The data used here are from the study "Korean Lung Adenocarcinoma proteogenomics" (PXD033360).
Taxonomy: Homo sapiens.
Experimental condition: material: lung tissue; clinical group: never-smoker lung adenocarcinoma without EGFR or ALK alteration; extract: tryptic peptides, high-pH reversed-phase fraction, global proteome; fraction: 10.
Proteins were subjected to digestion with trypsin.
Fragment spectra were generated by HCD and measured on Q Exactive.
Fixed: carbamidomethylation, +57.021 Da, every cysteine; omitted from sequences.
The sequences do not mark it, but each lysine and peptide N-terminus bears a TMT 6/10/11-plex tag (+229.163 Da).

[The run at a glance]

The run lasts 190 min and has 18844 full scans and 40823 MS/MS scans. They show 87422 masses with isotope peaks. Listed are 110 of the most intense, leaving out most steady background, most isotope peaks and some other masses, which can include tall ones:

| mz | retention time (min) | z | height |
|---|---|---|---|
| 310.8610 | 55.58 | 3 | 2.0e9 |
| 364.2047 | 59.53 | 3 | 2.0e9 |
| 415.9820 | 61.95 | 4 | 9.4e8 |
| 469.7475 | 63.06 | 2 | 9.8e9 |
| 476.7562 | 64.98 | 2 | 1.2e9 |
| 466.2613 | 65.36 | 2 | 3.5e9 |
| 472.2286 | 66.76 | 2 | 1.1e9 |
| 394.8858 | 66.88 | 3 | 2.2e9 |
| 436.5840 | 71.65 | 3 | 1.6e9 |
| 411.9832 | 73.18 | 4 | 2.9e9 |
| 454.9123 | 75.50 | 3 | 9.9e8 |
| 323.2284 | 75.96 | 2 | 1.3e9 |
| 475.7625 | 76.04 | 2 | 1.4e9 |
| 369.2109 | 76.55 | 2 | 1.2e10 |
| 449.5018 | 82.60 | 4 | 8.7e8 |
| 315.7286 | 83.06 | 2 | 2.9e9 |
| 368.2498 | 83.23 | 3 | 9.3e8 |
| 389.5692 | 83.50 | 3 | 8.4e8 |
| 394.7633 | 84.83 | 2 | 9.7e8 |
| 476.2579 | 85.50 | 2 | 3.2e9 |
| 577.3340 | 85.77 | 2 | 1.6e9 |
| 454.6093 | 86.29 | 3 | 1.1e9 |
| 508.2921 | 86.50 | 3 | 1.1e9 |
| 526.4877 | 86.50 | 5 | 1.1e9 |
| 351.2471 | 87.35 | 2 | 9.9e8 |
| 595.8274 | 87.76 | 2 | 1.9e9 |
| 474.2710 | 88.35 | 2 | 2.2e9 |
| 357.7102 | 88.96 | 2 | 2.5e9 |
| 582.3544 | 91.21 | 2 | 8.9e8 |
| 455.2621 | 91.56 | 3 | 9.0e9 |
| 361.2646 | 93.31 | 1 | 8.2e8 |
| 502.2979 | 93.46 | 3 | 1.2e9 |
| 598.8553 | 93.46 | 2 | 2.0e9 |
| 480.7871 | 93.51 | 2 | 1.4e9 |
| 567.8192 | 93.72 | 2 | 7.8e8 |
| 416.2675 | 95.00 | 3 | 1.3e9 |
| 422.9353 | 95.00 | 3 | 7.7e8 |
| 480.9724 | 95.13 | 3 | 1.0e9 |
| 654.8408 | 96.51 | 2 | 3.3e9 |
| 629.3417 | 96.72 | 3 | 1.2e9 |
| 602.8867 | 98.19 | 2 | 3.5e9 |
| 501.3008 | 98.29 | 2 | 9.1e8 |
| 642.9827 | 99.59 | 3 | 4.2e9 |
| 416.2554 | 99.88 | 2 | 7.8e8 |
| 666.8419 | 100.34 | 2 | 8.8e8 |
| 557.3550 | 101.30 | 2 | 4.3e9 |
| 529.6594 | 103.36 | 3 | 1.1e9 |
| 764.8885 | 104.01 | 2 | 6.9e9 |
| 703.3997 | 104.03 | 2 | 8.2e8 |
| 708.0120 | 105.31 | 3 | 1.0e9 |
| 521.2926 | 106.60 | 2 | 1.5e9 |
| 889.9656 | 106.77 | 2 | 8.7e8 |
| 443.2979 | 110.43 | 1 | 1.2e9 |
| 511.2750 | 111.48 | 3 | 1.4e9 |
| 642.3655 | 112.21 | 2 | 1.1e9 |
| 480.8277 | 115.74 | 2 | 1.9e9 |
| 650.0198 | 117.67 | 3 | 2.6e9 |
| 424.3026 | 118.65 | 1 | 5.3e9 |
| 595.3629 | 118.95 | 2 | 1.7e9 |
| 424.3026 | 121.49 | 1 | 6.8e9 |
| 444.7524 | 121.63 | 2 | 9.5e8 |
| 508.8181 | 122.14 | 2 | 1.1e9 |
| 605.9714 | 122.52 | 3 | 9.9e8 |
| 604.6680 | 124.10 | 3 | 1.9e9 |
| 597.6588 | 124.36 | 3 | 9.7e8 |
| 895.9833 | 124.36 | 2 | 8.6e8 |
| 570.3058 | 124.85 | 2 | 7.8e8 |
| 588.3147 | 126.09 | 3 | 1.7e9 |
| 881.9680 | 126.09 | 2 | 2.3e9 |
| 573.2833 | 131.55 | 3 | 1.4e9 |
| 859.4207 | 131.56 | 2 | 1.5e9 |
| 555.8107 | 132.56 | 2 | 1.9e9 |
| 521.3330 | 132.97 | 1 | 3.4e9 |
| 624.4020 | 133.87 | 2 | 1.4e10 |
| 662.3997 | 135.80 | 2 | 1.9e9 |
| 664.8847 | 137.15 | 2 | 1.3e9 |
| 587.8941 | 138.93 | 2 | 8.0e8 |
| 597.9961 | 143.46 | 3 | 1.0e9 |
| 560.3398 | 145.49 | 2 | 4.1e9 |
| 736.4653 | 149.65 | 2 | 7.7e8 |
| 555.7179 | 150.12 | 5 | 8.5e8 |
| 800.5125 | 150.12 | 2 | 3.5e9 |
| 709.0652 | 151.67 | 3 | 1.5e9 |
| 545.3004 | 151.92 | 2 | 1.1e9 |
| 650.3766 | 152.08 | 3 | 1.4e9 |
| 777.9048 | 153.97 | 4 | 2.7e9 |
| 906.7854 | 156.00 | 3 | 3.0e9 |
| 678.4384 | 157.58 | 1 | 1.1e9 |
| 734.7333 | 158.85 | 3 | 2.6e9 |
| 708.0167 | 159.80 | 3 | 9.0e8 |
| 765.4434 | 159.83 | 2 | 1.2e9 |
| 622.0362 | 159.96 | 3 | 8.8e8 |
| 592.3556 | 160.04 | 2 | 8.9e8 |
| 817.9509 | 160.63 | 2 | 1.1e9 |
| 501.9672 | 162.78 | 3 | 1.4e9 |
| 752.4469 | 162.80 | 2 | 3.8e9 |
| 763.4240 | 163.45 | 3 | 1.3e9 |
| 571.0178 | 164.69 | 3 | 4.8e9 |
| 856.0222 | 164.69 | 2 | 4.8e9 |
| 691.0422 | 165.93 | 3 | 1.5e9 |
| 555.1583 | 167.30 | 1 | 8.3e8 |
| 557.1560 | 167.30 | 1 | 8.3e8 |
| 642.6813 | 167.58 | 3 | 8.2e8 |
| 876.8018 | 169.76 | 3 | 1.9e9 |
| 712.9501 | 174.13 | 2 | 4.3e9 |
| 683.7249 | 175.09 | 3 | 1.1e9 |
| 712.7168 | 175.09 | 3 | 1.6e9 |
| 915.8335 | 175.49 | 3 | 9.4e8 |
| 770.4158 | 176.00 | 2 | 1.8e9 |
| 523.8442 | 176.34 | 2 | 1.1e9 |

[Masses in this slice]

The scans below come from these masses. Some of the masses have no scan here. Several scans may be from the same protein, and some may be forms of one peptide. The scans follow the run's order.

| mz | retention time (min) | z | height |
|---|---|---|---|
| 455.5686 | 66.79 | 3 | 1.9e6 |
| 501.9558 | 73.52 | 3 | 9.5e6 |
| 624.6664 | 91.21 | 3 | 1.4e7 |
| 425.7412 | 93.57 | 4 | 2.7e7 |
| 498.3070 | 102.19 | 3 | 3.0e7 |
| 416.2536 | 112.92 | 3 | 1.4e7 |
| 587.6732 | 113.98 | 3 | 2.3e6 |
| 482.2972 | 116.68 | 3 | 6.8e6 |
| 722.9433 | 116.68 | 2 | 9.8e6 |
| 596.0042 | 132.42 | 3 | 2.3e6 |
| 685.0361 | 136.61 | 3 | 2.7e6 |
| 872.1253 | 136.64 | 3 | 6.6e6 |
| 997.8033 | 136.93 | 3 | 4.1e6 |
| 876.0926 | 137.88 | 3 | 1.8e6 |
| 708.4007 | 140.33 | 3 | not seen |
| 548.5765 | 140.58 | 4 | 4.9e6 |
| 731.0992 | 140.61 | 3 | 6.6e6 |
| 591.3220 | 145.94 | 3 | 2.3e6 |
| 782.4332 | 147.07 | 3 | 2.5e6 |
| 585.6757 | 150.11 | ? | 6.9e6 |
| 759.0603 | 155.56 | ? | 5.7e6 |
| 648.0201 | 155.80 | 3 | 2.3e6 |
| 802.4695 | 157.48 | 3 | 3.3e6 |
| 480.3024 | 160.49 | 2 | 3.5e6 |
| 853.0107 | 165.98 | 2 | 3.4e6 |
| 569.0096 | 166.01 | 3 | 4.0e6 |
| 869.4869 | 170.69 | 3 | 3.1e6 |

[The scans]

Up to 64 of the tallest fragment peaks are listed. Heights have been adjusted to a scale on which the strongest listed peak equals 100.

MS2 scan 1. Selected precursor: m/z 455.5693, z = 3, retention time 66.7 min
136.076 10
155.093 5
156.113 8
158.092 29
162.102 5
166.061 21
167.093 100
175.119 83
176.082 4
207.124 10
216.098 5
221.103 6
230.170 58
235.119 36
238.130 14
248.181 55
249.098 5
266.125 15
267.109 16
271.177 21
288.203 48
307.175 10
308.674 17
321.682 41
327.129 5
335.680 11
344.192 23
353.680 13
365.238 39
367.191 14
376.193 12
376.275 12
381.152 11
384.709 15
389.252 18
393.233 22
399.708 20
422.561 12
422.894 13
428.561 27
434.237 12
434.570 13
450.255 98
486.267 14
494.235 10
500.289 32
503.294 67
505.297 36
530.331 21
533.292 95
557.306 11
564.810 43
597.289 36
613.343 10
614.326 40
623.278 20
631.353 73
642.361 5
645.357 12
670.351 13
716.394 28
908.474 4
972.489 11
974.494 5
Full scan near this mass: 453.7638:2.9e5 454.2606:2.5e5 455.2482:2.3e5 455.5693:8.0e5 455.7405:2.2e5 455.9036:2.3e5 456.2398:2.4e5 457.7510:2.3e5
Proposed peptides:
1. YGM[Oxidation]HQNTLR | secure, 99%
Ion assignments: Imm-Y = 136.076 | y1-NH3 = 158.092 | y1 = 175.119 | internal NT = 216.098 | whole tag = 230.170 | internal HQ-CO = 238.130 | internal HQ = 266.125 | y2-NH3 = 271.177 | y2 = 288.203 | y5-H2O²⁺ = 307.175 | a1 = 365.238 | y6-NH3²⁺ = 376.193 | y6²⁺ = 384.709 | y3 = 389.252 | b1 = 393.233 | precursor-CH4SO³⁺ = 434.237 | precursor-CH4SO³⁺ iso1 = 434.570 | b2 = 450.255 | y4-NH3 = 486.267 | y4 = 503.294 | b3-CH4SO = 533.292 | b3 = 597.289 | y5-H2O = 613.343 | y5-NH3 = 614.326 | y5 = 631.353 | b4-CH4SO = 670.351 | y8-CH4SO = 908.474

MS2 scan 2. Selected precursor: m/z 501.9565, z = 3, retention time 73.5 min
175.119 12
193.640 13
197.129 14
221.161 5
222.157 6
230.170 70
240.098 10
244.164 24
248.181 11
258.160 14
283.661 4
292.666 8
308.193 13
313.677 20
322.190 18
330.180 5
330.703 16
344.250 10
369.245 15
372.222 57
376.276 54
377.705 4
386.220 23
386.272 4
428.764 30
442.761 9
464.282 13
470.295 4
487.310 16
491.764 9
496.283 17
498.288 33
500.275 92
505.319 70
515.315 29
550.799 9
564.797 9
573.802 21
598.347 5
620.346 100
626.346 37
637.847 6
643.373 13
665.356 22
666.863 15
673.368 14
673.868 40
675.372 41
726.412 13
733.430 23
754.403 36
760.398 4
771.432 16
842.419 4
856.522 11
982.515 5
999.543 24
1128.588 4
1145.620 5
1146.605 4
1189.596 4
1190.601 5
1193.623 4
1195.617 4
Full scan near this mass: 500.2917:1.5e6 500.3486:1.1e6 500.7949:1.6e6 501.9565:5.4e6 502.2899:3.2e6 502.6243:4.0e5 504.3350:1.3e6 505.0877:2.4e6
Proposed peptides:
1. REQQIDEK | secure, 99%
Ion assignments: b1²⁺ = 193.640 | whole tag = 230.170 | b2²⁺ = 258.160 | b3-NH3²⁺ = 313.677 | b3²⁺ = 322.190 | y1 = 376.276 | b4-NH3²⁺ = 377.705 | b4²⁺ = 386.220 | b1 = 386.272 | b5²⁺ = 442.761 | y2-H2O = 487.310 | b6-NH3²⁺ = 491.764 | precursor-NH3³⁺ = 496.283 | b2-NH3 = 498.288 | b6²⁺ = 500.275 | y2 = 505.319 | b2 = 515.315 | y7-H2O²⁺ = 550.799 | b7²⁺ = 564.797 | y3 = 620.346 | b3-NH3 = 626.346 | b3 = 643.373 | y4 = 733.430 | b4-NH3 = 754.403 | b4 = 771.432 | b6-NH3 = 982.515 | b6 = 999.543 | b7 = 1128.588

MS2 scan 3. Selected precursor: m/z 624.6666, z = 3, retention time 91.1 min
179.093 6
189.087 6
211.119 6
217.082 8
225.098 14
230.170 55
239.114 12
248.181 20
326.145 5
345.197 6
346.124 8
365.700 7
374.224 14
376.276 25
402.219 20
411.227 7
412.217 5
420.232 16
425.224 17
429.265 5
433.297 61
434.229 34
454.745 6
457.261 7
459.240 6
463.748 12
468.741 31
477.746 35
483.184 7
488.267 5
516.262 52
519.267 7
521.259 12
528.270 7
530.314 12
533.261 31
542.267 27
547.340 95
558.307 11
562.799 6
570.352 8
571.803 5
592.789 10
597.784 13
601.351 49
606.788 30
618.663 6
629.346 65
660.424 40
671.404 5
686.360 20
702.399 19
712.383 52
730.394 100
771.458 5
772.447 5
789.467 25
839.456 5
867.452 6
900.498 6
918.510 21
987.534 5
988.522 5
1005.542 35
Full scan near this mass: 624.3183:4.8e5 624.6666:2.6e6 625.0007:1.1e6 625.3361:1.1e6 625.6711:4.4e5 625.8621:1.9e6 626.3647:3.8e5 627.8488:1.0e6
Proposed peptides:
1. GDGGITHSEEINGK | secure, 99%
Ion assignments: internal SE-CO = 189.087 | internal TH-CO = 211.119 | internal SE = 217.082 | internal HS = 225.098 | whole tag = 230.170 | internal TH = 239.114 | internal THS = 326.145 | internal SEE = 346.124 | a2 = 374.224 | y1 = 376.276 | b2 = 402.219 | b7-H2O²⁺ = 425.224 | y2 = 433.297 | b7²⁺ = 434.229 | b3 = 459.240 | b8-H2O²⁺ = 468.741 | b8²⁺ = 477.746 | internal HSEE = 483.184 | a4 = 488.267 | b4 = 516.262 | y3-NH3 = 530.314 | b9-H2O²⁺ = 533.261 | b9²⁺ = 542.267 | y3 = 547.340 | y8-H2O²⁺ = 562.799 | y8²⁺ = 571.803 | b10-H2O²⁺ = 597.784 | a5 = 601.351 | b10²⁺ = 606.788 | precursor-H2O³⁺ = 618.663 | b5 = 629.346 | y4 = 660.424 | a6 = 702.399 | b6-H2O = 712.383 | b6 = 730.394 | y5-H2O = 771.458 | y5-NH3 = 772.447 | y5 = 789.467 | a7 = 839.456 | b7 = 867.452 | y6-H2O = 900.498 | y6 = 918.510 | y7-H2O = 987.534 | y7-NH3 = 988.522 | y7 = 1005.542

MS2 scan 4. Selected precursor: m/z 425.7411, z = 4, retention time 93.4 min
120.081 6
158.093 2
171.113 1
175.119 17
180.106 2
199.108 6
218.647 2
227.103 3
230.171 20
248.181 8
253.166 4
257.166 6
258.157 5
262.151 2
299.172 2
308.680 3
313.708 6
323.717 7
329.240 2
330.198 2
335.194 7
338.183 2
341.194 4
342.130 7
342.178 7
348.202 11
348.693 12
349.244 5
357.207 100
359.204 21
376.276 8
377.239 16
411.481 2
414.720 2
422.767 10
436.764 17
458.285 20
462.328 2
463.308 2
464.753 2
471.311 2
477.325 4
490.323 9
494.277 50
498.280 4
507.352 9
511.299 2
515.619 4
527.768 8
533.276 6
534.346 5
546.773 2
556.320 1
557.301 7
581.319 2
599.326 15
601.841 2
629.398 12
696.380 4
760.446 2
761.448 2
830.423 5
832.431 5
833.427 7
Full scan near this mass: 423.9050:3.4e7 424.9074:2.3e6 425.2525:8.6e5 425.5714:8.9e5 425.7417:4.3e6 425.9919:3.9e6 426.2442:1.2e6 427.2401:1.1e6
Proposed peptides:
1. FLRPEDPTRPSR | secure, 99%
Ion assignments: Imm-F = 120.081 | y1-NH3 = 158.093 | internal PT-CO = 171.113 | y1 = 175.119 | y3²⁺ = 180.106 | internal PT = 199.108 | internal PE = 227.103 | whole tag = 230.171 | y4²⁺ = 258.157 | y2 = 262.151 | y5²⁺ = 308.680 | b3²⁺ = 323.717 | y3-H2O = 341.194 | internal PED = 342.130 | y3-NH3 = 342.178 | y6-H2O²⁺ = 348.202 | y6-NH3²⁺ = 348.693 | a1 = 349.244 | y6²⁺ = 357.207 | y3 = 359.204 | b1 = 377.239 | y7²⁺ = 414.720 | b5²⁺ = 436.764 | a2 = 462.328 | b2 = 490.323 | b6²⁺ = 494.277 | y4-NH3 = 498.280 | y9²⁺ = 527.768 | y5-NH3 = 599.326 | b3-NH3 = 629.398 | y6-NH3 = 696.380

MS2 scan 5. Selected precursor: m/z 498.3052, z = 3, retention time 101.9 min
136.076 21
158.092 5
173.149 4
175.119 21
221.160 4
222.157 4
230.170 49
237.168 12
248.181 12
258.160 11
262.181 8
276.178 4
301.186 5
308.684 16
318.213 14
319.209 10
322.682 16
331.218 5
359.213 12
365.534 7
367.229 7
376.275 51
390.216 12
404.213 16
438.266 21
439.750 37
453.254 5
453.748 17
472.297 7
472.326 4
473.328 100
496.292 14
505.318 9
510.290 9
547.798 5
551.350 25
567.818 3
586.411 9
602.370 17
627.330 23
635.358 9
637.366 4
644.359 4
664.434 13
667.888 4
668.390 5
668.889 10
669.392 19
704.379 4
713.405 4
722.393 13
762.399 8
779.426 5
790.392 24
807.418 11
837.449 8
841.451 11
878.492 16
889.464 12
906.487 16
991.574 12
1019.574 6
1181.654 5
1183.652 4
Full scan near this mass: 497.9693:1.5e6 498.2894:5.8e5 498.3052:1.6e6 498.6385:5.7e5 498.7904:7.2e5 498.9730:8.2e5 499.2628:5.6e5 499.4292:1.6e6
Proposed peptides:
1. EREYVIPK selected as M+1 | secure, 99%
Ion assignments: Imm-Y = 136.076 | whole tag = 230.170 | y2²⁺ = 237.168 | b2²⁺ = 258.160 | b3²⁺ = 322.682 | a1 = 331.218 | b1 = 359.213 | y1 = 376.275 | b4²⁺ = 404.213 | b5²⁺ = 453.748 | y2 = 473.328 | b6²⁺ = 510.290 | y3 = 586.411 | b3-NH3 = 627.330 | b3 = 644.359 | a4 = 779.426 | b4-NH3 = 790.392 | b4 = 807.418 | a5 = 878.492 | b5-NH3 = 889.464 | b5 = 906.487 | a6 = 991.574 | b6 = 1019.574

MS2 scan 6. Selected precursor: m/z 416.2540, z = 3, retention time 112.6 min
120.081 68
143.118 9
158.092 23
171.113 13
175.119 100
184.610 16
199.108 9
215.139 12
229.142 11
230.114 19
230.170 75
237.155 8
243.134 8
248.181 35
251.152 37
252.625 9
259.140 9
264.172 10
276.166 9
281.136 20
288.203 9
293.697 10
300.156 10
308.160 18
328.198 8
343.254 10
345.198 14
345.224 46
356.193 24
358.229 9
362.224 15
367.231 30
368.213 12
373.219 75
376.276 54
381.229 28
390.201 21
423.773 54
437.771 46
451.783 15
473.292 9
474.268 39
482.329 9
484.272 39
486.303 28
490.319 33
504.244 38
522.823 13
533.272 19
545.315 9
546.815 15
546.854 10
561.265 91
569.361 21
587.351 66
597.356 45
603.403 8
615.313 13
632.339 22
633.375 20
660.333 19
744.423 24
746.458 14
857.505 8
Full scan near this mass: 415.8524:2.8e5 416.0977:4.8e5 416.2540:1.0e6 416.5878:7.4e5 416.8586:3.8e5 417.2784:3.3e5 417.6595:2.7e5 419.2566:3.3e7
Proposed peptides:
1. DRLFLPTR | secure, 99%
Ion assignments: Imm-F = 120.081 | y1-NH3 = 158.092 | y1 = 175.119 | whole tag = 230.170 | b2²⁺ = 251.152 | y2-NH3 = 259.140 | y2 = 276.166 | b1 = 345.198 | y3-NH3 = 356.193 | y3 = 373.219 | b4²⁺ = 381.229 | b5²⁺ = 437.771 | y7²⁺ = 451.783 | b2-NH3 = 484.272 | y4 = 486.303 | b3-NH3 = 597.356 | y5 = 633.375 | b4-NH3 = 744.423 | y6 = 746.458 | b5-NH3 = 857.505

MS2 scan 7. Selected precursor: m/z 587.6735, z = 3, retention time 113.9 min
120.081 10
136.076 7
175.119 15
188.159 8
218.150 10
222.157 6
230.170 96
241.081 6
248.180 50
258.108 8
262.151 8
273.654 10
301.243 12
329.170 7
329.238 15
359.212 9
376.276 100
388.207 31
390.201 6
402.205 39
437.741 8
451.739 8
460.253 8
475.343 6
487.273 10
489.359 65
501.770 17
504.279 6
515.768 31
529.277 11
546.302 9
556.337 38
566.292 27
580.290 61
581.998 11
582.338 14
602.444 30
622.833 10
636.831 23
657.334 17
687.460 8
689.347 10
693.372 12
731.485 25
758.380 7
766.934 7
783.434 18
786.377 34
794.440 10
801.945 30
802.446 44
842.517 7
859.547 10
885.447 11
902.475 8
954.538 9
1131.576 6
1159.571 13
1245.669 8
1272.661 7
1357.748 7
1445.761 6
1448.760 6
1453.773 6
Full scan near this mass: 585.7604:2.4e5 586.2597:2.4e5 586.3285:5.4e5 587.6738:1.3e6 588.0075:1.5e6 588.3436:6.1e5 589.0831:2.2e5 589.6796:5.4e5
Proposed peptides:
1. CRQEVQELLK | secure, 99%
Ion assignments: whole tag = 230.170 | internal QE = 258.108 | b2²⁺ = 273.654 | b3-NH3²⁺ = 329.170 | y1 = 376.276 | b1 = 390.201 | b4²⁺ = 402.205 | b5²⁺ = 451.739 | y2 = 489.359 | b6²⁺ = 515.768 | b2-NH3 = 529.277 | b2 = 546.302 | b7²⁺ = 580.290 | precursor-NH3³⁺ = 581.998 | precursor-NH3³⁺ iso1 = 582.338 | y3 = 602.444 | b8²⁺ = 636.831 | b3-NH3 = 657.334 | b9²⁺ = 693.372 | y4 = 731.485 | b4-NH3 = 786.377 | y5-NH3 = 842.517 | y5 = 859.547 | b5-NH3 = 885.447 | b5 = 902.475 | a7 = 1131.576 | b7 = 1159.571 | b8 = 1272.661

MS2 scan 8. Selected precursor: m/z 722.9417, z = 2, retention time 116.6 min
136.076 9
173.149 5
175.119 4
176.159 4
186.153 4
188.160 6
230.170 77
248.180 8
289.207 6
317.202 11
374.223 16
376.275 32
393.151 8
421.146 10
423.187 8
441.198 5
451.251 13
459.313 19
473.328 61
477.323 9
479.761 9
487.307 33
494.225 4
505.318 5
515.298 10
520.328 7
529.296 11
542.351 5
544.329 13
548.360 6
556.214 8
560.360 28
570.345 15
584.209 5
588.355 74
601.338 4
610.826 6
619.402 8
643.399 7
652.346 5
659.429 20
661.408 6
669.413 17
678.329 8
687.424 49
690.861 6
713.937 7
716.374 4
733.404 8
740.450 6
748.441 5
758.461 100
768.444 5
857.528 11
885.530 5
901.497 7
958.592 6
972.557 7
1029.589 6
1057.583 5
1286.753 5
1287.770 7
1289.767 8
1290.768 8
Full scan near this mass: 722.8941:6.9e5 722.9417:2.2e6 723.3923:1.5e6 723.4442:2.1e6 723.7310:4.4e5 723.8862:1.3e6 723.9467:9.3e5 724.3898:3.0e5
Proposed peptides:
1. SGLTVPTSPK | secure, 99%
Ion assignments: whole tag = 230.170 | a1 = 289.207 | b1 = 317.202 | b2 = 374.223 | y1 = 376.275 | a3 = 459.313 | y2 = 473.328 | b3 = 487.307 | y3-H2O = 542.351 | y3 = 560.360 | b4-H2O = 570.345 | b4 = 588.355 | y4-H2O = 643.399 | a5 = 659.429 | y4 = 661.408 | b5-H2O = 669.413 | b5 = 687.424 | precursor-H2O²⁺ = 713.937 | y5-H2O = 740.450 | y5 = 758.461 | y6 = 857.528 | b7 = 885.530 | b8 = 972.557

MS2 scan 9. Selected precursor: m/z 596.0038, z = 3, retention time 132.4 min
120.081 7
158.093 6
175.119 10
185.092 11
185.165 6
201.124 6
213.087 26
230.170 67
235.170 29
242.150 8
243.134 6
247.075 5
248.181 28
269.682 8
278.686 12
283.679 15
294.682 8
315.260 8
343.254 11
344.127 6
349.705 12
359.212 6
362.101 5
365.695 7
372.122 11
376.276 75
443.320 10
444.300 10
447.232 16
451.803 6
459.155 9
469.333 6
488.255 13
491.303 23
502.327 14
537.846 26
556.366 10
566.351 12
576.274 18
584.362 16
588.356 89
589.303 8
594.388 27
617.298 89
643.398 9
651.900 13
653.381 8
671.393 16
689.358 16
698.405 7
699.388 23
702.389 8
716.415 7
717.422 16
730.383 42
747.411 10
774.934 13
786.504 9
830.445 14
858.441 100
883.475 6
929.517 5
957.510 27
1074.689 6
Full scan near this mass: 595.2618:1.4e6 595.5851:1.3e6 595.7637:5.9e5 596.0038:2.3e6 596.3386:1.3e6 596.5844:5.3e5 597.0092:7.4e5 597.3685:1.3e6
Proposed peptides:
1. EEELQVIQPDK | secure, 99%
Ion assignments: internal PD-CO = 185.092 | internal PD = 213.087 | whole tag = 230.170 | internal LQ = 242.150 | internal EL = 243.134 | y3²⁺ = 294.682 | y4-H2O²⁺ = 349.705 | b1 = 359.212 | y1 = 376.276 | b2 = 488.255 | y2 = 491.303 | y3 = 588.356 | a3 = 589.303 | b3 = 617.298 | y4-H2O = 698.405 | y4-NH3 = 699.388 | a4 = 702.389 | y4 = 716.415 | b4 = 730.383 | a5 = 830.445 | b5 = 858.441 | a6 = 929.517 | b6 = 957.510

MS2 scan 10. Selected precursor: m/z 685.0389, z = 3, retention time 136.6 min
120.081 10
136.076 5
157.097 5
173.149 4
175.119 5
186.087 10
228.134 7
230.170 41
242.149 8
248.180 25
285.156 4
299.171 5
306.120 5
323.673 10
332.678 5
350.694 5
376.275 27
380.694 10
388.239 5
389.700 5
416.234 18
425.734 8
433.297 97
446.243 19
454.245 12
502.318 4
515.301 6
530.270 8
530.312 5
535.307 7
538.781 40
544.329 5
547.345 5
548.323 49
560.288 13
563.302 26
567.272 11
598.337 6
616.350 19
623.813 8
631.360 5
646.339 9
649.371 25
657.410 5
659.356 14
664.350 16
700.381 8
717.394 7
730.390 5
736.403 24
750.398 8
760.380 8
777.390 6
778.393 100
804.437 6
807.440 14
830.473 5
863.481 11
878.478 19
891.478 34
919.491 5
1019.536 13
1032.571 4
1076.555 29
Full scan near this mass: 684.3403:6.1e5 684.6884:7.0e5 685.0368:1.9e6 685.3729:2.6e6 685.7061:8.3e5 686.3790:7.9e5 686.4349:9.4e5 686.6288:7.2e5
Proposed peptides:
1. GEFTNLQGVAASTN[Deamidated]GK | secure, 98%
Ion assignments: Imm-F = 120.081 | internal GV = 157.097 | internal QG = 186.087 | internal NL = 228.134 | whole tag = 230.170 | internal LQ = 242.149 | internal QGV = 285.156 | internal LQG = 299.171 | y1 = 376.275 | a2 = 388.239 | b2 = 416.234 | y2 = 433.297 | y3-H2O = 530.312 | a3 = 535.307 | y3 = 548.323 | b3 = 563.302 | y4-H2O = 631.360 | b4-H2O = 646.339 | y4 = 649.371 | b4 = 664.350 | y5 = 736.403 | a5 = 750.398 | b5-H2O = 760.380 | b5 = 778.393 | y6 = 807.440 | a6 = 863.481 | y7 = 878.478 | b6 = 891.478 | b7 = 1019.536 | b8 = 1076.555

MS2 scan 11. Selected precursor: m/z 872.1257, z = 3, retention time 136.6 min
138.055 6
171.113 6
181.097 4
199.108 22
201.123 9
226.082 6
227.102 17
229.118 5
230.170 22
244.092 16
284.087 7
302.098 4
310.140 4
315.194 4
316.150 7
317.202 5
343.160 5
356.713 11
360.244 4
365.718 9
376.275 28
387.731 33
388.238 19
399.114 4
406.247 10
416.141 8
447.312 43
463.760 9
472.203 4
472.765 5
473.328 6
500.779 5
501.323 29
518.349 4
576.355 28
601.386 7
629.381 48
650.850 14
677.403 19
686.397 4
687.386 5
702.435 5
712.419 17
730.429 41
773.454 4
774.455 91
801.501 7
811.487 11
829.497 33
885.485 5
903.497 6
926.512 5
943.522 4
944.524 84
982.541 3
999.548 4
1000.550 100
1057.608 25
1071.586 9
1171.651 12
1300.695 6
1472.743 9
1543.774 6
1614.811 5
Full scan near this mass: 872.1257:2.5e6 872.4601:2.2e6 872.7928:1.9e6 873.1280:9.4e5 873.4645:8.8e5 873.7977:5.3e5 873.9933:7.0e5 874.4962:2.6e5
Proposed peptides:
1. SALQTVDLNEGDAAPEPTEAK | secure, 99%
Ion assignments: internal PT-CO = 171.113 | internal PT-H2O = 181.097 | internal PT = 199.108 | internal TV = 201.123 | internal NE-H2O = 226.082 | internal PE = 227.102 | internal DL = 229.118 | whole tag = 230.170 | internal NE = 244.092 | internal EGD-H2O = 284.087 | internal EGD = 302.098 | internal TVD = 316.150 | b1 = 317.202 | internal DLN = 343.160 | a2 = 360.244 | y1 = 376.275 | y5²⁺ = 387.731 | b2 = 388.238 | internal NEGD = 416.141 | y2 = 447.312 | internal DLNE = 472.203 | a3 = 473.328 | y7²⁺ = 500.779 | b3 = 501.323 | y3 = 576.355 | a4 = 601.386 | b4 = 629.381 | y4 = 677.403 | a5 = 702.435 | b5-H2O = 712.419 | b5 = 730.429 | y5 = 774.455 | a6 = 801.501 | b6-H2O = 811.487 | b6 = 829.497 | y6-H2O = 885.485 | y6 = 903.497 | b7-H2O = 926.512 | b7 = 944.524 | y7-H2O = 982.541 | y7 = 1000.550 | b8 = 1057.608 | y8 = 1071.586 | b9 = 1171.651 | b10 = 1300.695 | b12 = 1472.743 | b13 = 1543.774 | b14 = 1614.811

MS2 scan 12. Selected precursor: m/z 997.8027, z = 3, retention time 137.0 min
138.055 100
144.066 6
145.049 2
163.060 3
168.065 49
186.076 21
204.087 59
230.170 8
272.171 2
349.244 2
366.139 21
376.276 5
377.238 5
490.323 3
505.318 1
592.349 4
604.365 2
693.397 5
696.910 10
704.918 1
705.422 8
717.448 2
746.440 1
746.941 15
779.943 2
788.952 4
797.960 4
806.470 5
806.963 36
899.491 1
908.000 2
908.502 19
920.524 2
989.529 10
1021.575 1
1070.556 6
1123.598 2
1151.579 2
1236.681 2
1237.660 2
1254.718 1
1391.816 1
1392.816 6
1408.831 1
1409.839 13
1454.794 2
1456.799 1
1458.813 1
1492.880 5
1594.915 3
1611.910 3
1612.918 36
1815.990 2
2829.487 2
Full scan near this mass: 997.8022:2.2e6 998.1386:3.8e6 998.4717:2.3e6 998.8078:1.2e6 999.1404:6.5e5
Proposed peptides:
1. FLN[Glycan:HexNAc3Hex6]LTSEK | probable, 90%
Ion assignments: oxonium HexNAc fragment = 138.055 | oxonium HexNAc fragment = 144.066 | oxonium HexNAc-2H2O = 168.065 | oxonium HexNAc-H2O = 186.076 | oxonium HexNAc = 204.087 | whole tag = 230.170 | a1 = 349.244 | oxonium HexHexNAc = 366.139 | y1 = 376.276 | b1 = 377.238 | b2 = 490.323 | y2 = 505.318 | y3 = 592.349 | b3 = 604.365 | y4 = 693.397 | Y0²⁺ = 705.422 | b4 = 717.448 | Y1²⁺ = 806.963 | Y2²⁺ = 908.502 | y6 = 920.524 | Y3²⁺ = 989.529 | Y4²⁺ = 1070.556 | Y5²⁺ = 1151.579 | Y0 = 1409.839 | Y1 = 1612.918 | Y2 = 1815.990

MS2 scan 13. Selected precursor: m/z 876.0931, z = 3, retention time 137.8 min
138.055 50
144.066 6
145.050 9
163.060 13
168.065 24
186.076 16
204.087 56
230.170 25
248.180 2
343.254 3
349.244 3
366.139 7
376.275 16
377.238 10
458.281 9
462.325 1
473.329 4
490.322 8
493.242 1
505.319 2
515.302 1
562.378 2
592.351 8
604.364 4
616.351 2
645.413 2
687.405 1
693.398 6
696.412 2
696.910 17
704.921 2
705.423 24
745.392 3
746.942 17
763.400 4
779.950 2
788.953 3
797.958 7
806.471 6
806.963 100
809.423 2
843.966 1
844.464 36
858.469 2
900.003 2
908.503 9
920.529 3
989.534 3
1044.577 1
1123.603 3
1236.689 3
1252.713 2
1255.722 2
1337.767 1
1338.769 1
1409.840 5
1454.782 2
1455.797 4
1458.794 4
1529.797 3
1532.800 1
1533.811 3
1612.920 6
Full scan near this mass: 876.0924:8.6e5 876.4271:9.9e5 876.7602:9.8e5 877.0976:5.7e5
Proposed peptides:
1. FLN[Glycan:HexNAc2Hex5]LTSEK | probable, 90%
Ion assignments: oxonium HexNAc fragment = 138.055 | oxonium HexNAc fragment = 144.066 | oxonium HexNAc-2H2O = 168.065 | oxonium HexNAc-H2O = 186.076 | oxonium HexNAc = 204.087 | whole tag = 230.170 | a1 = 349.244 | oxonium HexHexNAc = 366.139 | y1 = 376.275 | b1 = 377.238 | a2 = 462.325 | b2 = 490.322 | y2 = 505.319 | y3 = 592.351 | b3 = 604.364 | y4 = 693.398 | Y0²⁺ = 705.423 | Y1²⁺ = 806.963 | Y2²⁺ = 908.503 | y6 = 920.529 | Y3²⁺ = 989.534 | Y0 = 1409.840 | Y1 = 1612.920

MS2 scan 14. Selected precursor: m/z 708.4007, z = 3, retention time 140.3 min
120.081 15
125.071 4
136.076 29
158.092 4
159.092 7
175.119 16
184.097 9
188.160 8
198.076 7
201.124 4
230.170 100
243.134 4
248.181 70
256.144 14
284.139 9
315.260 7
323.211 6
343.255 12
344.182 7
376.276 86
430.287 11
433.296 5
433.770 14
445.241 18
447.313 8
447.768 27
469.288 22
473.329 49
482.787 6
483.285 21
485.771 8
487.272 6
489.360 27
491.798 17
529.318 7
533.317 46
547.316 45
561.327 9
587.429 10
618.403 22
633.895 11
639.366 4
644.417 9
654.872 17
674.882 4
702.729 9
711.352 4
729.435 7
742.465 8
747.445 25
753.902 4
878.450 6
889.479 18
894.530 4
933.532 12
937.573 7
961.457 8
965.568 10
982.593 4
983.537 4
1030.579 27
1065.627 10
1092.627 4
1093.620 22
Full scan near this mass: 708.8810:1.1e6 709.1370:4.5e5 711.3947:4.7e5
Proposed peptides:
1. KFCAQPWEEIK | secure, 99%
Ion assignments: Imm-F = 120.081 | Imm-W = 159.092 | whole tag = 230.170 | y1 = 376.276 | b3²⁺ = 447.768 | b4²⁺ = 483.285 | y2 = 489.360 | b5²⁺ = 547.316 | b1 = 587.429 | y3 = 618.403 | precursor-NH3³⁺ = 702.729 | y4-H2O = 729.435 | y4 = 747.445 | b3 = 894.530 | y5 = 933.532 | a4 = 937.573 | b4 = 965.568 | y6 = 1030.579 | a5 = 1065.627 | b5 = 1093.620

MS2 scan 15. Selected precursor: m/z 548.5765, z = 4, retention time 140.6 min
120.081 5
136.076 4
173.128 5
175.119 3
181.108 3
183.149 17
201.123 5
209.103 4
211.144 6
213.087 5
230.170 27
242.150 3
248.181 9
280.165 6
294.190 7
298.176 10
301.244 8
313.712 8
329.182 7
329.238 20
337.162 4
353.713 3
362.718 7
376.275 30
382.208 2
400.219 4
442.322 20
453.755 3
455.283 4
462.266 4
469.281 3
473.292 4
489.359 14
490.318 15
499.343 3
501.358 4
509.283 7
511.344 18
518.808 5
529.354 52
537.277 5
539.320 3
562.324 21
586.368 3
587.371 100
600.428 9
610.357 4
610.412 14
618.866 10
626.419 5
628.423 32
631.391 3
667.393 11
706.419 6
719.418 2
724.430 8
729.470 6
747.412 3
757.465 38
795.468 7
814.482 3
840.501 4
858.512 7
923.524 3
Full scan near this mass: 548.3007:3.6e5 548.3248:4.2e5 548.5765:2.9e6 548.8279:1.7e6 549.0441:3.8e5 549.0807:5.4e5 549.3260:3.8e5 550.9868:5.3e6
Proposed peptides:
1. VLSVETPLSIQAHPNK | secure, 99%
Ion assignments: internal LS-CO = 173.128 | internal AH-CO = 181.108 | internal PL-CO = 183.149 | internal LS = 201.123 | internal AH = 209.103 | internal PL = 211.144 | whole tag = 230.170 | y4³⁺ = 242.150 | internal PLS-H2O = 280.165 | y3²⁺ = 294.190 | internal PLS = 298.176 | a1 = 301.244 | internal SIQ = 329.182 | b1 = 329.238 | internal QAH = 337.162 | y4²⁺ = 362.718 | y1 = 376.275 | internal SIQA = 400.219 | b2 = 442.322 | y6-NH3²⁺ = 453.755 | y6²⁺ = 462.266 | y2-NH3 = 473.292 | y2 = 490.318 | a3 = 501.358 | b3-H2O = 511.344 | y7²⁺ = 518.808 | b3 = 529.354 | internal PLSIQ = 539.320 | y8²⁺ = 562.324 | y3 = 587.371 | a4 = 600.428 | y9-NH3²⁺ = 610.357 | b4-H2O = 610.412 | y9²⁺ = 618.866 | b4 = 628.423 | y10²⁺ = 667.393 | y4-H2O = 706.419 | y4 = 724.430 | a5 = 729.470 | b5 = 757.465 | y5 = 795.468 | b6-H2O = 840.501 | b6 = 858.512 | y6 = 923.524

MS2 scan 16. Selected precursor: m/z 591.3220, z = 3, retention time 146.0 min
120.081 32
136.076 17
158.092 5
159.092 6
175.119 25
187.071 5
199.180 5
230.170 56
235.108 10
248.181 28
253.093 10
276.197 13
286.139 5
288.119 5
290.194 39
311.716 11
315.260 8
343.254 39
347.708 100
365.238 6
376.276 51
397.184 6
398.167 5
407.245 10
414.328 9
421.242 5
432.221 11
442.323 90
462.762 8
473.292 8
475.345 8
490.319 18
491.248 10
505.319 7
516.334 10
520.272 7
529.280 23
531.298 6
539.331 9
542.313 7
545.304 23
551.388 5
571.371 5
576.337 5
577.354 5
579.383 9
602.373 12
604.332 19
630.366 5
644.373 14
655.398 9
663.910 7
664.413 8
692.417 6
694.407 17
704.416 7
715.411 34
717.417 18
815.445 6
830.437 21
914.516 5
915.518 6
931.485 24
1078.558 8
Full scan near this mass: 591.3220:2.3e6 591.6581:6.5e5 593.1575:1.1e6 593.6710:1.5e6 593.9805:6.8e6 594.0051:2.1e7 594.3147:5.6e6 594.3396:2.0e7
Proposed peptides:
1. LVHDFTDAVIQER | secure, 99%
Ion assignments: Imm-F = 120.081 | y1-NH3 = 158.092 | y1 = 175.119 | internal DA = 187.071 | whole tag = 230.170 | internal HD = 253.093 | internal DAV = 286.139 | internal TDA = 288.119 | b3²⁺ = 290.194 | a1 = 315.260 | b1 = 343.254 | b4²⁺ = 347.708 | a2 = 414.328 | b5²⁺ = 421.242 | y3 = 432.221 | b2 = 442.323 | b6-H2O²⁺ = 462.762 | b7-H2O²⁺ = 520.272 | b7²⁺ = 529.280 | y4 = 545.304 | a3 = 551.388 | b3 = 579.383 | y5 = 644.373 | b4 = 694.407 | y6 = 715.411 | y7 = 830.437 | y8 = 931.485 | y9 = 1078.558

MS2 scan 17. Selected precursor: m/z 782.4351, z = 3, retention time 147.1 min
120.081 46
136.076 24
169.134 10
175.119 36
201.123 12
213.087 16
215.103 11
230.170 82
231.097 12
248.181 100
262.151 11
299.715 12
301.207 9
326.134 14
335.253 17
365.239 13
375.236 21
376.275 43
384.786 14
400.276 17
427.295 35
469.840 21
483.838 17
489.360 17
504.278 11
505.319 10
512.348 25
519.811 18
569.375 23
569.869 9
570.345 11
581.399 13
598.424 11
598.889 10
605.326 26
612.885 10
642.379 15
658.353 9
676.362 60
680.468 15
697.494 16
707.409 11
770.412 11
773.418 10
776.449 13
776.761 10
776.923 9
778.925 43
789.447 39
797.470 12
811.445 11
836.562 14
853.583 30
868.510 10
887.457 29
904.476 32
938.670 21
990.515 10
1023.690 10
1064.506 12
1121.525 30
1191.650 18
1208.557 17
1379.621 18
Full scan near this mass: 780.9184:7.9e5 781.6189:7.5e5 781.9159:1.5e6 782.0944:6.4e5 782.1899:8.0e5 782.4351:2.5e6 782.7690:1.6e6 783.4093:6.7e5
Proposed peptides:
1. RVLVVGLGNSGCDIATELSR | secure, 99%
Ion assignments: y1 = 175.119 | internal LS = 201.123 | internal TE-H2O = 213.087 | whole tag = 230.170 | internal TE = 231.097 | y2 = 262.151 | b3²⁺ = 299.715 | y3 = 375.236 | b6²⁺ = 427.295 | b7²⁺ = 483.838 | y4 = 504.278 | b8²⁺ = 512.348 | b9²⁺ = 569.375 | b3-NH3 = 581.399 | b3 = 598.424 | y5 = 605.326 | b10²⁺ = 612.885 | y6-H2O = 658.353 | y6 = 676.362 | b4-NH3 = 680.468 | b4 = 697.494 | b13-NH3²⁺ = 770.412 | precursor-NH3³⁺ = 776.761 | b13²⁺ = 778.925 | y7 = 789.447 | b6-NH3 = 836.562 | b6 = 853.583 | y8 = 904.476 | b8 = 1023.690 | y9 = 1064.506 | y10 = 1121.525 | y11 = 1208.557 | y13 = 1379.621

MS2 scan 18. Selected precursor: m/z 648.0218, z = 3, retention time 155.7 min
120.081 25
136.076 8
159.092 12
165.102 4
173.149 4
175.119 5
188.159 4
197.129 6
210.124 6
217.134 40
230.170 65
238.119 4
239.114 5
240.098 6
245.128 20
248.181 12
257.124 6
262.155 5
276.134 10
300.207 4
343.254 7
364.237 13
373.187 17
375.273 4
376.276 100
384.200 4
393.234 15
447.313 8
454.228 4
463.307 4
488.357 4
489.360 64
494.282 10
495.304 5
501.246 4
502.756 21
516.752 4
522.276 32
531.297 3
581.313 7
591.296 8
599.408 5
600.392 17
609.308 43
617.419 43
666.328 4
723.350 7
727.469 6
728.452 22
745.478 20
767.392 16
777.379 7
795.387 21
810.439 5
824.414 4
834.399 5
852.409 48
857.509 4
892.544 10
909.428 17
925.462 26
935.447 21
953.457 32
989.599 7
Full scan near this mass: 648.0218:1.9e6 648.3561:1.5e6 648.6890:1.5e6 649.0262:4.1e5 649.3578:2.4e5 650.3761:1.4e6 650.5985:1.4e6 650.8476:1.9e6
Proposed peptides:
1. YESWGTPFQQLK | secure, 99%
Ion assignments: Imm-F = 120.081 | Imm-Y = 136.076 | Imm-W = 159.092 | internal PF-CO = 217.134 | whole tag = 230.170 | internal PF = 245.128 | internal QQ = 257.124 | internal FQ = 276.134 | internal PFQ = 373.187 | y1 = 376.276 | b1 = 393.234 | y2 = 489.360 | a2 = 494.282 | y6²⁺ = 495.304 | internal PFQQ = 501.246 | b2 = 522.276 | a3 = 581.313 | b3-H2O = 591.296 | y3-H2O = 599.408 | y3-NH3 = 600.392 | b3 = 609.308 | y3 = 617.419 | y4-H2O = 727.469 | y4-NH3 = 728.452 | y4 = 745.478 | a4 = 767.392 | b4-H2O = 777.379 | b4 = 795.387 | a5 = 824.414 | b5-H2O = 834.399 | b5 = 852.409 | y5 = 892.544 | a6 = 925.462 | b6-H2O = 935.447 | b6 = 953.457 | y6 = 989.599

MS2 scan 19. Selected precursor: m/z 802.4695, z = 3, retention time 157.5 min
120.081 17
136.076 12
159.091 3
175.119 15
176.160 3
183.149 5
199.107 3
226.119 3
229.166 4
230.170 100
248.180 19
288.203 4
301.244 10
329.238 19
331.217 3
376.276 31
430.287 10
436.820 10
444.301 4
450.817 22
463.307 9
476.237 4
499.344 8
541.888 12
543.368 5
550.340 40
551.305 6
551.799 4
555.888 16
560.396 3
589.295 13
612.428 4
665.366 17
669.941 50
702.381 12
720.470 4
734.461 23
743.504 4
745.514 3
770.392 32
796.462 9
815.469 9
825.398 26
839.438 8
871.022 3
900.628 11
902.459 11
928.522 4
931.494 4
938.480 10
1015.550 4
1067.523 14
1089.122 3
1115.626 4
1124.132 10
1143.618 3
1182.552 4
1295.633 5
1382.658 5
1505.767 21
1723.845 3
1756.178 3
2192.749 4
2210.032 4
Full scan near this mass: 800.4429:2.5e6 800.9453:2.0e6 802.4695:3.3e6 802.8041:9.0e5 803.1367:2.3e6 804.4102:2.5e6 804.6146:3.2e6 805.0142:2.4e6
Proposed peptides:
1. VTLKPILDEICDSSK | secure, 99%
Ion assignments: whole tag = 230.170 | a1 = 301.244 | b1 = 329.238 | y1 = 376.276 | b2 = 430.287 | b4²⁺ = 450.817 | y2 = 463.307 | b5²⁺ = 499.344 | b3 = 543.368 | y3 = 550.340 | b6²⁺ = 555.888 | b7²⁺ = 612.428 | y4 = 665.366 | b8²⁺ = 669.941 | b9²⁺ = 734.461 | precursor-H2O³⁺ = 796.462 | y5 = 825.398 | b11²⁺ = 871.022 | b4 = 900.628 | y6 = 938.480 | y7 = 1067.523 | y8 = 1182.552 | y9 = 1295.633 | y11 = 1505.767
Probable co-eluting peptide: GCAAILDTGTSLITGPTEEIR (3+), giving y1 = 175.119 | y2 = 288.203 | b4 = 589.295 | b5 = 702.381 | b6 = 815.469 | y8 = 902.459

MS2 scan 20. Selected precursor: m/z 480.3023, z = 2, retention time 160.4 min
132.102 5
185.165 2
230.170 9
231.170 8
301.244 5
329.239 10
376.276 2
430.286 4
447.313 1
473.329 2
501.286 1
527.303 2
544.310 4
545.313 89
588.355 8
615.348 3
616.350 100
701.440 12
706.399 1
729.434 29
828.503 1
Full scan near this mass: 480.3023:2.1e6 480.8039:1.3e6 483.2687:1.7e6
Proposed peptides:
1. VTDAIVL | secure, 99%
Ion assignments: y1 = 132.102 | whole tag = 230.170 | y2 = 231.170 | a1 = 301.244 | b1 = 329.239 | b2 = 430.286 | b3-H2O = 527.303 | b3 = 545.313 | a4 = 588.355 | b4 = 616.350 | a5 = 701.440 | b5 = 729.434 | b6 = 828.503

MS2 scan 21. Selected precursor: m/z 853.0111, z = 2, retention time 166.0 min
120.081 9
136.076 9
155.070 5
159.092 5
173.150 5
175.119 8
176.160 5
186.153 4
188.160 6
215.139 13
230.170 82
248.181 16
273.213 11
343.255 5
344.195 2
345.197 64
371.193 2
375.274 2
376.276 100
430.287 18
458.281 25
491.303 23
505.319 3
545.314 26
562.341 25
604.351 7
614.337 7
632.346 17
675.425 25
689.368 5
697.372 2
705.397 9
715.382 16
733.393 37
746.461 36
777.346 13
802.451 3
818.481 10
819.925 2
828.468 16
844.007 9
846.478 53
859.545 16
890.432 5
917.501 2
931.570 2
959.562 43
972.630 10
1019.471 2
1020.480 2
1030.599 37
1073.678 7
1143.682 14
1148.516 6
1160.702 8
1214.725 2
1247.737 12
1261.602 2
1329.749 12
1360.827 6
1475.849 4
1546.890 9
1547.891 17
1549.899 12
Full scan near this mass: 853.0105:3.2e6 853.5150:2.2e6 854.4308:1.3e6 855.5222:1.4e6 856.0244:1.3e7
Proposed peptides:
1. DISSTLIALADK | secure, 99%
Ion assignments: internal TL = 215.139 | whole tag = 230.170 | b1 = 345.197 | internal ALAD = 371.193 | y1 = 376.276 | a2 = 430.287 | b2 = 458.281 | y2 = 491.303 | b3 = 545.314 | y3 = 562.341 | a4 = 604.351 | b4-H2O = 614.337 | b4 = 632.346 | y4 = 675.425 | a5 = 705.397 | b5-H2O = 715.382 | b5 = 733.393 | y5 = 746.461 | a6 = 818.481 | b6-H2O = 828.468 | precursor-H2O²⁺ = 844.007 | b6 = 846.478 | y6 = 859.545 | a7 = 931.570 | b7 = 959.562 | y7 = 972.630 | b8 = 1030.599 | y8 = 1073.678 | b9 = 1143.682 | y9 = 1160.702 | b10 = 1214.725 | y10 = 1247.737 | b11 = 1329.749 | y11 = 1360.827

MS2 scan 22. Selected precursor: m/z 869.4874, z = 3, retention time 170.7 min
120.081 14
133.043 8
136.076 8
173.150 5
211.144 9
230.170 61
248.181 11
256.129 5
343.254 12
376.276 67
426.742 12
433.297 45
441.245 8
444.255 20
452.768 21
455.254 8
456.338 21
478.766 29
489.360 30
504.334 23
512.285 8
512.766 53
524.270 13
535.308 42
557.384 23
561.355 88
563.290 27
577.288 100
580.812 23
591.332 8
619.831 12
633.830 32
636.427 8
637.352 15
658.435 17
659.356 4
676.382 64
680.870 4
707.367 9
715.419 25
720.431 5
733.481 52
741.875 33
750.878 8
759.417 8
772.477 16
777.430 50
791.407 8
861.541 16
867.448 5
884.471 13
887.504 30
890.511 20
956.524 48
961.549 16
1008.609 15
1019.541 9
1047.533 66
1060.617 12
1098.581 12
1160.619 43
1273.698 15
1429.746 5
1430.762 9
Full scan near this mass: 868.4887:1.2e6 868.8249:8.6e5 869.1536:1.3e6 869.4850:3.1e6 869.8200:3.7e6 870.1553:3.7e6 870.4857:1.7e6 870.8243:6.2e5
Proposed peptides:
1. LITTNDCILSSVVALTN[Deamidated]GAGK | secure, 99%
Ion assignments: Imm-C(cam) = 133.043 | whole tag = 230.170 | b1 = 343.254 | y1 = 376.276 | y2 = 433.297 | b2 = 456.338 | y3 = 504.334 | b3 = 557.384 | y4 = 561.355 | b4 = 658.435 | y5-NH3 = 659.356 | y5 = 676.382 | y6-H2O = 759.417 | b5 = 772.477 | y6 = 777.430 | b6 = 887.504 | y7 = 890.511 | y8 = 961.549 | a7 = 1019.541 | b7 = 1047.533 | y9 = 1060.617 | b8 = 1160.619 | b9 = 1273.698 | b11-H2O = 1429.746

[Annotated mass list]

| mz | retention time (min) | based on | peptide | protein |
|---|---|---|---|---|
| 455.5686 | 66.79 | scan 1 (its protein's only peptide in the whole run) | YGM[Oxidation]HQNTLR | NMD3 (rests on one peptide) |
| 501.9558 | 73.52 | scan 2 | REQQIDEK | RBSN |
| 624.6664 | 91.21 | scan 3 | GDGGITHSEEINGK | BCAS1 |
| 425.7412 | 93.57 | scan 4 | FLRPEDPTRPSR | PFAS |
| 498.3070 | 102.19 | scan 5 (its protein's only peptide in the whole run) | EREYVIPK selected as M+1 | ERICH3 (rests on one peptide) |
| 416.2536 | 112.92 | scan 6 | DRLFLPTR | MPI |
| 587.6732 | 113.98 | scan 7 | CRQEVQELLK | CYP4F2 (or a close relative) |
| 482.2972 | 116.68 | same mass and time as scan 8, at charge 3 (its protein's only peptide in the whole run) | SGLTVPTSPK | PDCD4 (rests on one peptide) |
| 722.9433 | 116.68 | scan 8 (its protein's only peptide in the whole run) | SGLTVPTSPK | PDCD4 (rests on one peptide) |
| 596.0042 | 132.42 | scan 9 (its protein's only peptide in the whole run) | EEELQVIQPDK | SIRPA (or a close relative) (rests on one peptide) |
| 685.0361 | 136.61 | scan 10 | GEFTNLQGVAASTN[Deamidated]GK | TRIM2 |
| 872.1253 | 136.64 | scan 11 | SALQTVDLNEGDAAPEPTEAK | BCAS1 |
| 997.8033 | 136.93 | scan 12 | FLN[Glycan:HexNAc3Hex6]LTSEK | ENTPD1 |
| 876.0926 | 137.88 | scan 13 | FLN[Glycan:HexNAc2Hex5]LTSEK | ENTPD1 |
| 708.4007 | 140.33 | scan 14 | KFCAQPWEEIK | ENTPD1 |
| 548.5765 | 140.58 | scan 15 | VLSVETPLSIQAHPNK | MPI |
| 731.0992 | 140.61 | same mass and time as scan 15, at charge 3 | VLSVETPLSIQAHPNK | MPI |
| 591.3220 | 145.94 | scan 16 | LVHDFTDAVIQER | CYP4F2 (or a close relative) |
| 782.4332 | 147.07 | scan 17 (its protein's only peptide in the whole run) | RVLVVGLGNSGCDIATELSR | FMO3 (rests on one peptide) |
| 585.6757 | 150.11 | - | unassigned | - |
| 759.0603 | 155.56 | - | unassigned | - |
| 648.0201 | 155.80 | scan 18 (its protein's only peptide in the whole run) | YESWGTPFQQLK | MAP2K3 (rests on one peptide) |
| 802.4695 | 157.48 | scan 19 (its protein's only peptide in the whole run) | VTLKPILDEICDSSK | RASA2 (rests on one peptide) |
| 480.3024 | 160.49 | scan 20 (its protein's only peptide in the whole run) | VTDAIVL | UMPS (rests on one peptide) |
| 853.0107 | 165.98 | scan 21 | DISSTLIALADK | MTA1 |
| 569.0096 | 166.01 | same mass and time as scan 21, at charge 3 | DISSTLIALADK | MTA1 |
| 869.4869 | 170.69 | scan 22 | LITTNDCILSSVVALTN[Deamidated]GAGK | PPP1R21 |

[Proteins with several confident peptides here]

- Scans 3 and 11: 2 peptides of Breast carcinoma-amplified sequence 1 (BCAS1, O75363). These scans cover residues 411-431 and 454-467 of its 584 residues.
- Scans 6 and 15: 2 peptides of Mannose-6-phosphate isomerase (MPI, P34949). These scans cover residues 100-115 and 321-328 of its 423 residues.
- Scans 7 and 16: 2 peptides of Cytochrome P450 4F2 (CYP4F2, P78329). These scans cover residues 262-274 and 354-363 of its 520 residues. Each could also come from a close relative.
- Scans 12, 13 and 14: 2 peptides of Ectonucleoside triphosphate diphosphohydrolase 1 (ENTPD1, P49961). These scans cover residues 369-376 and 388-398 of its 510 residues.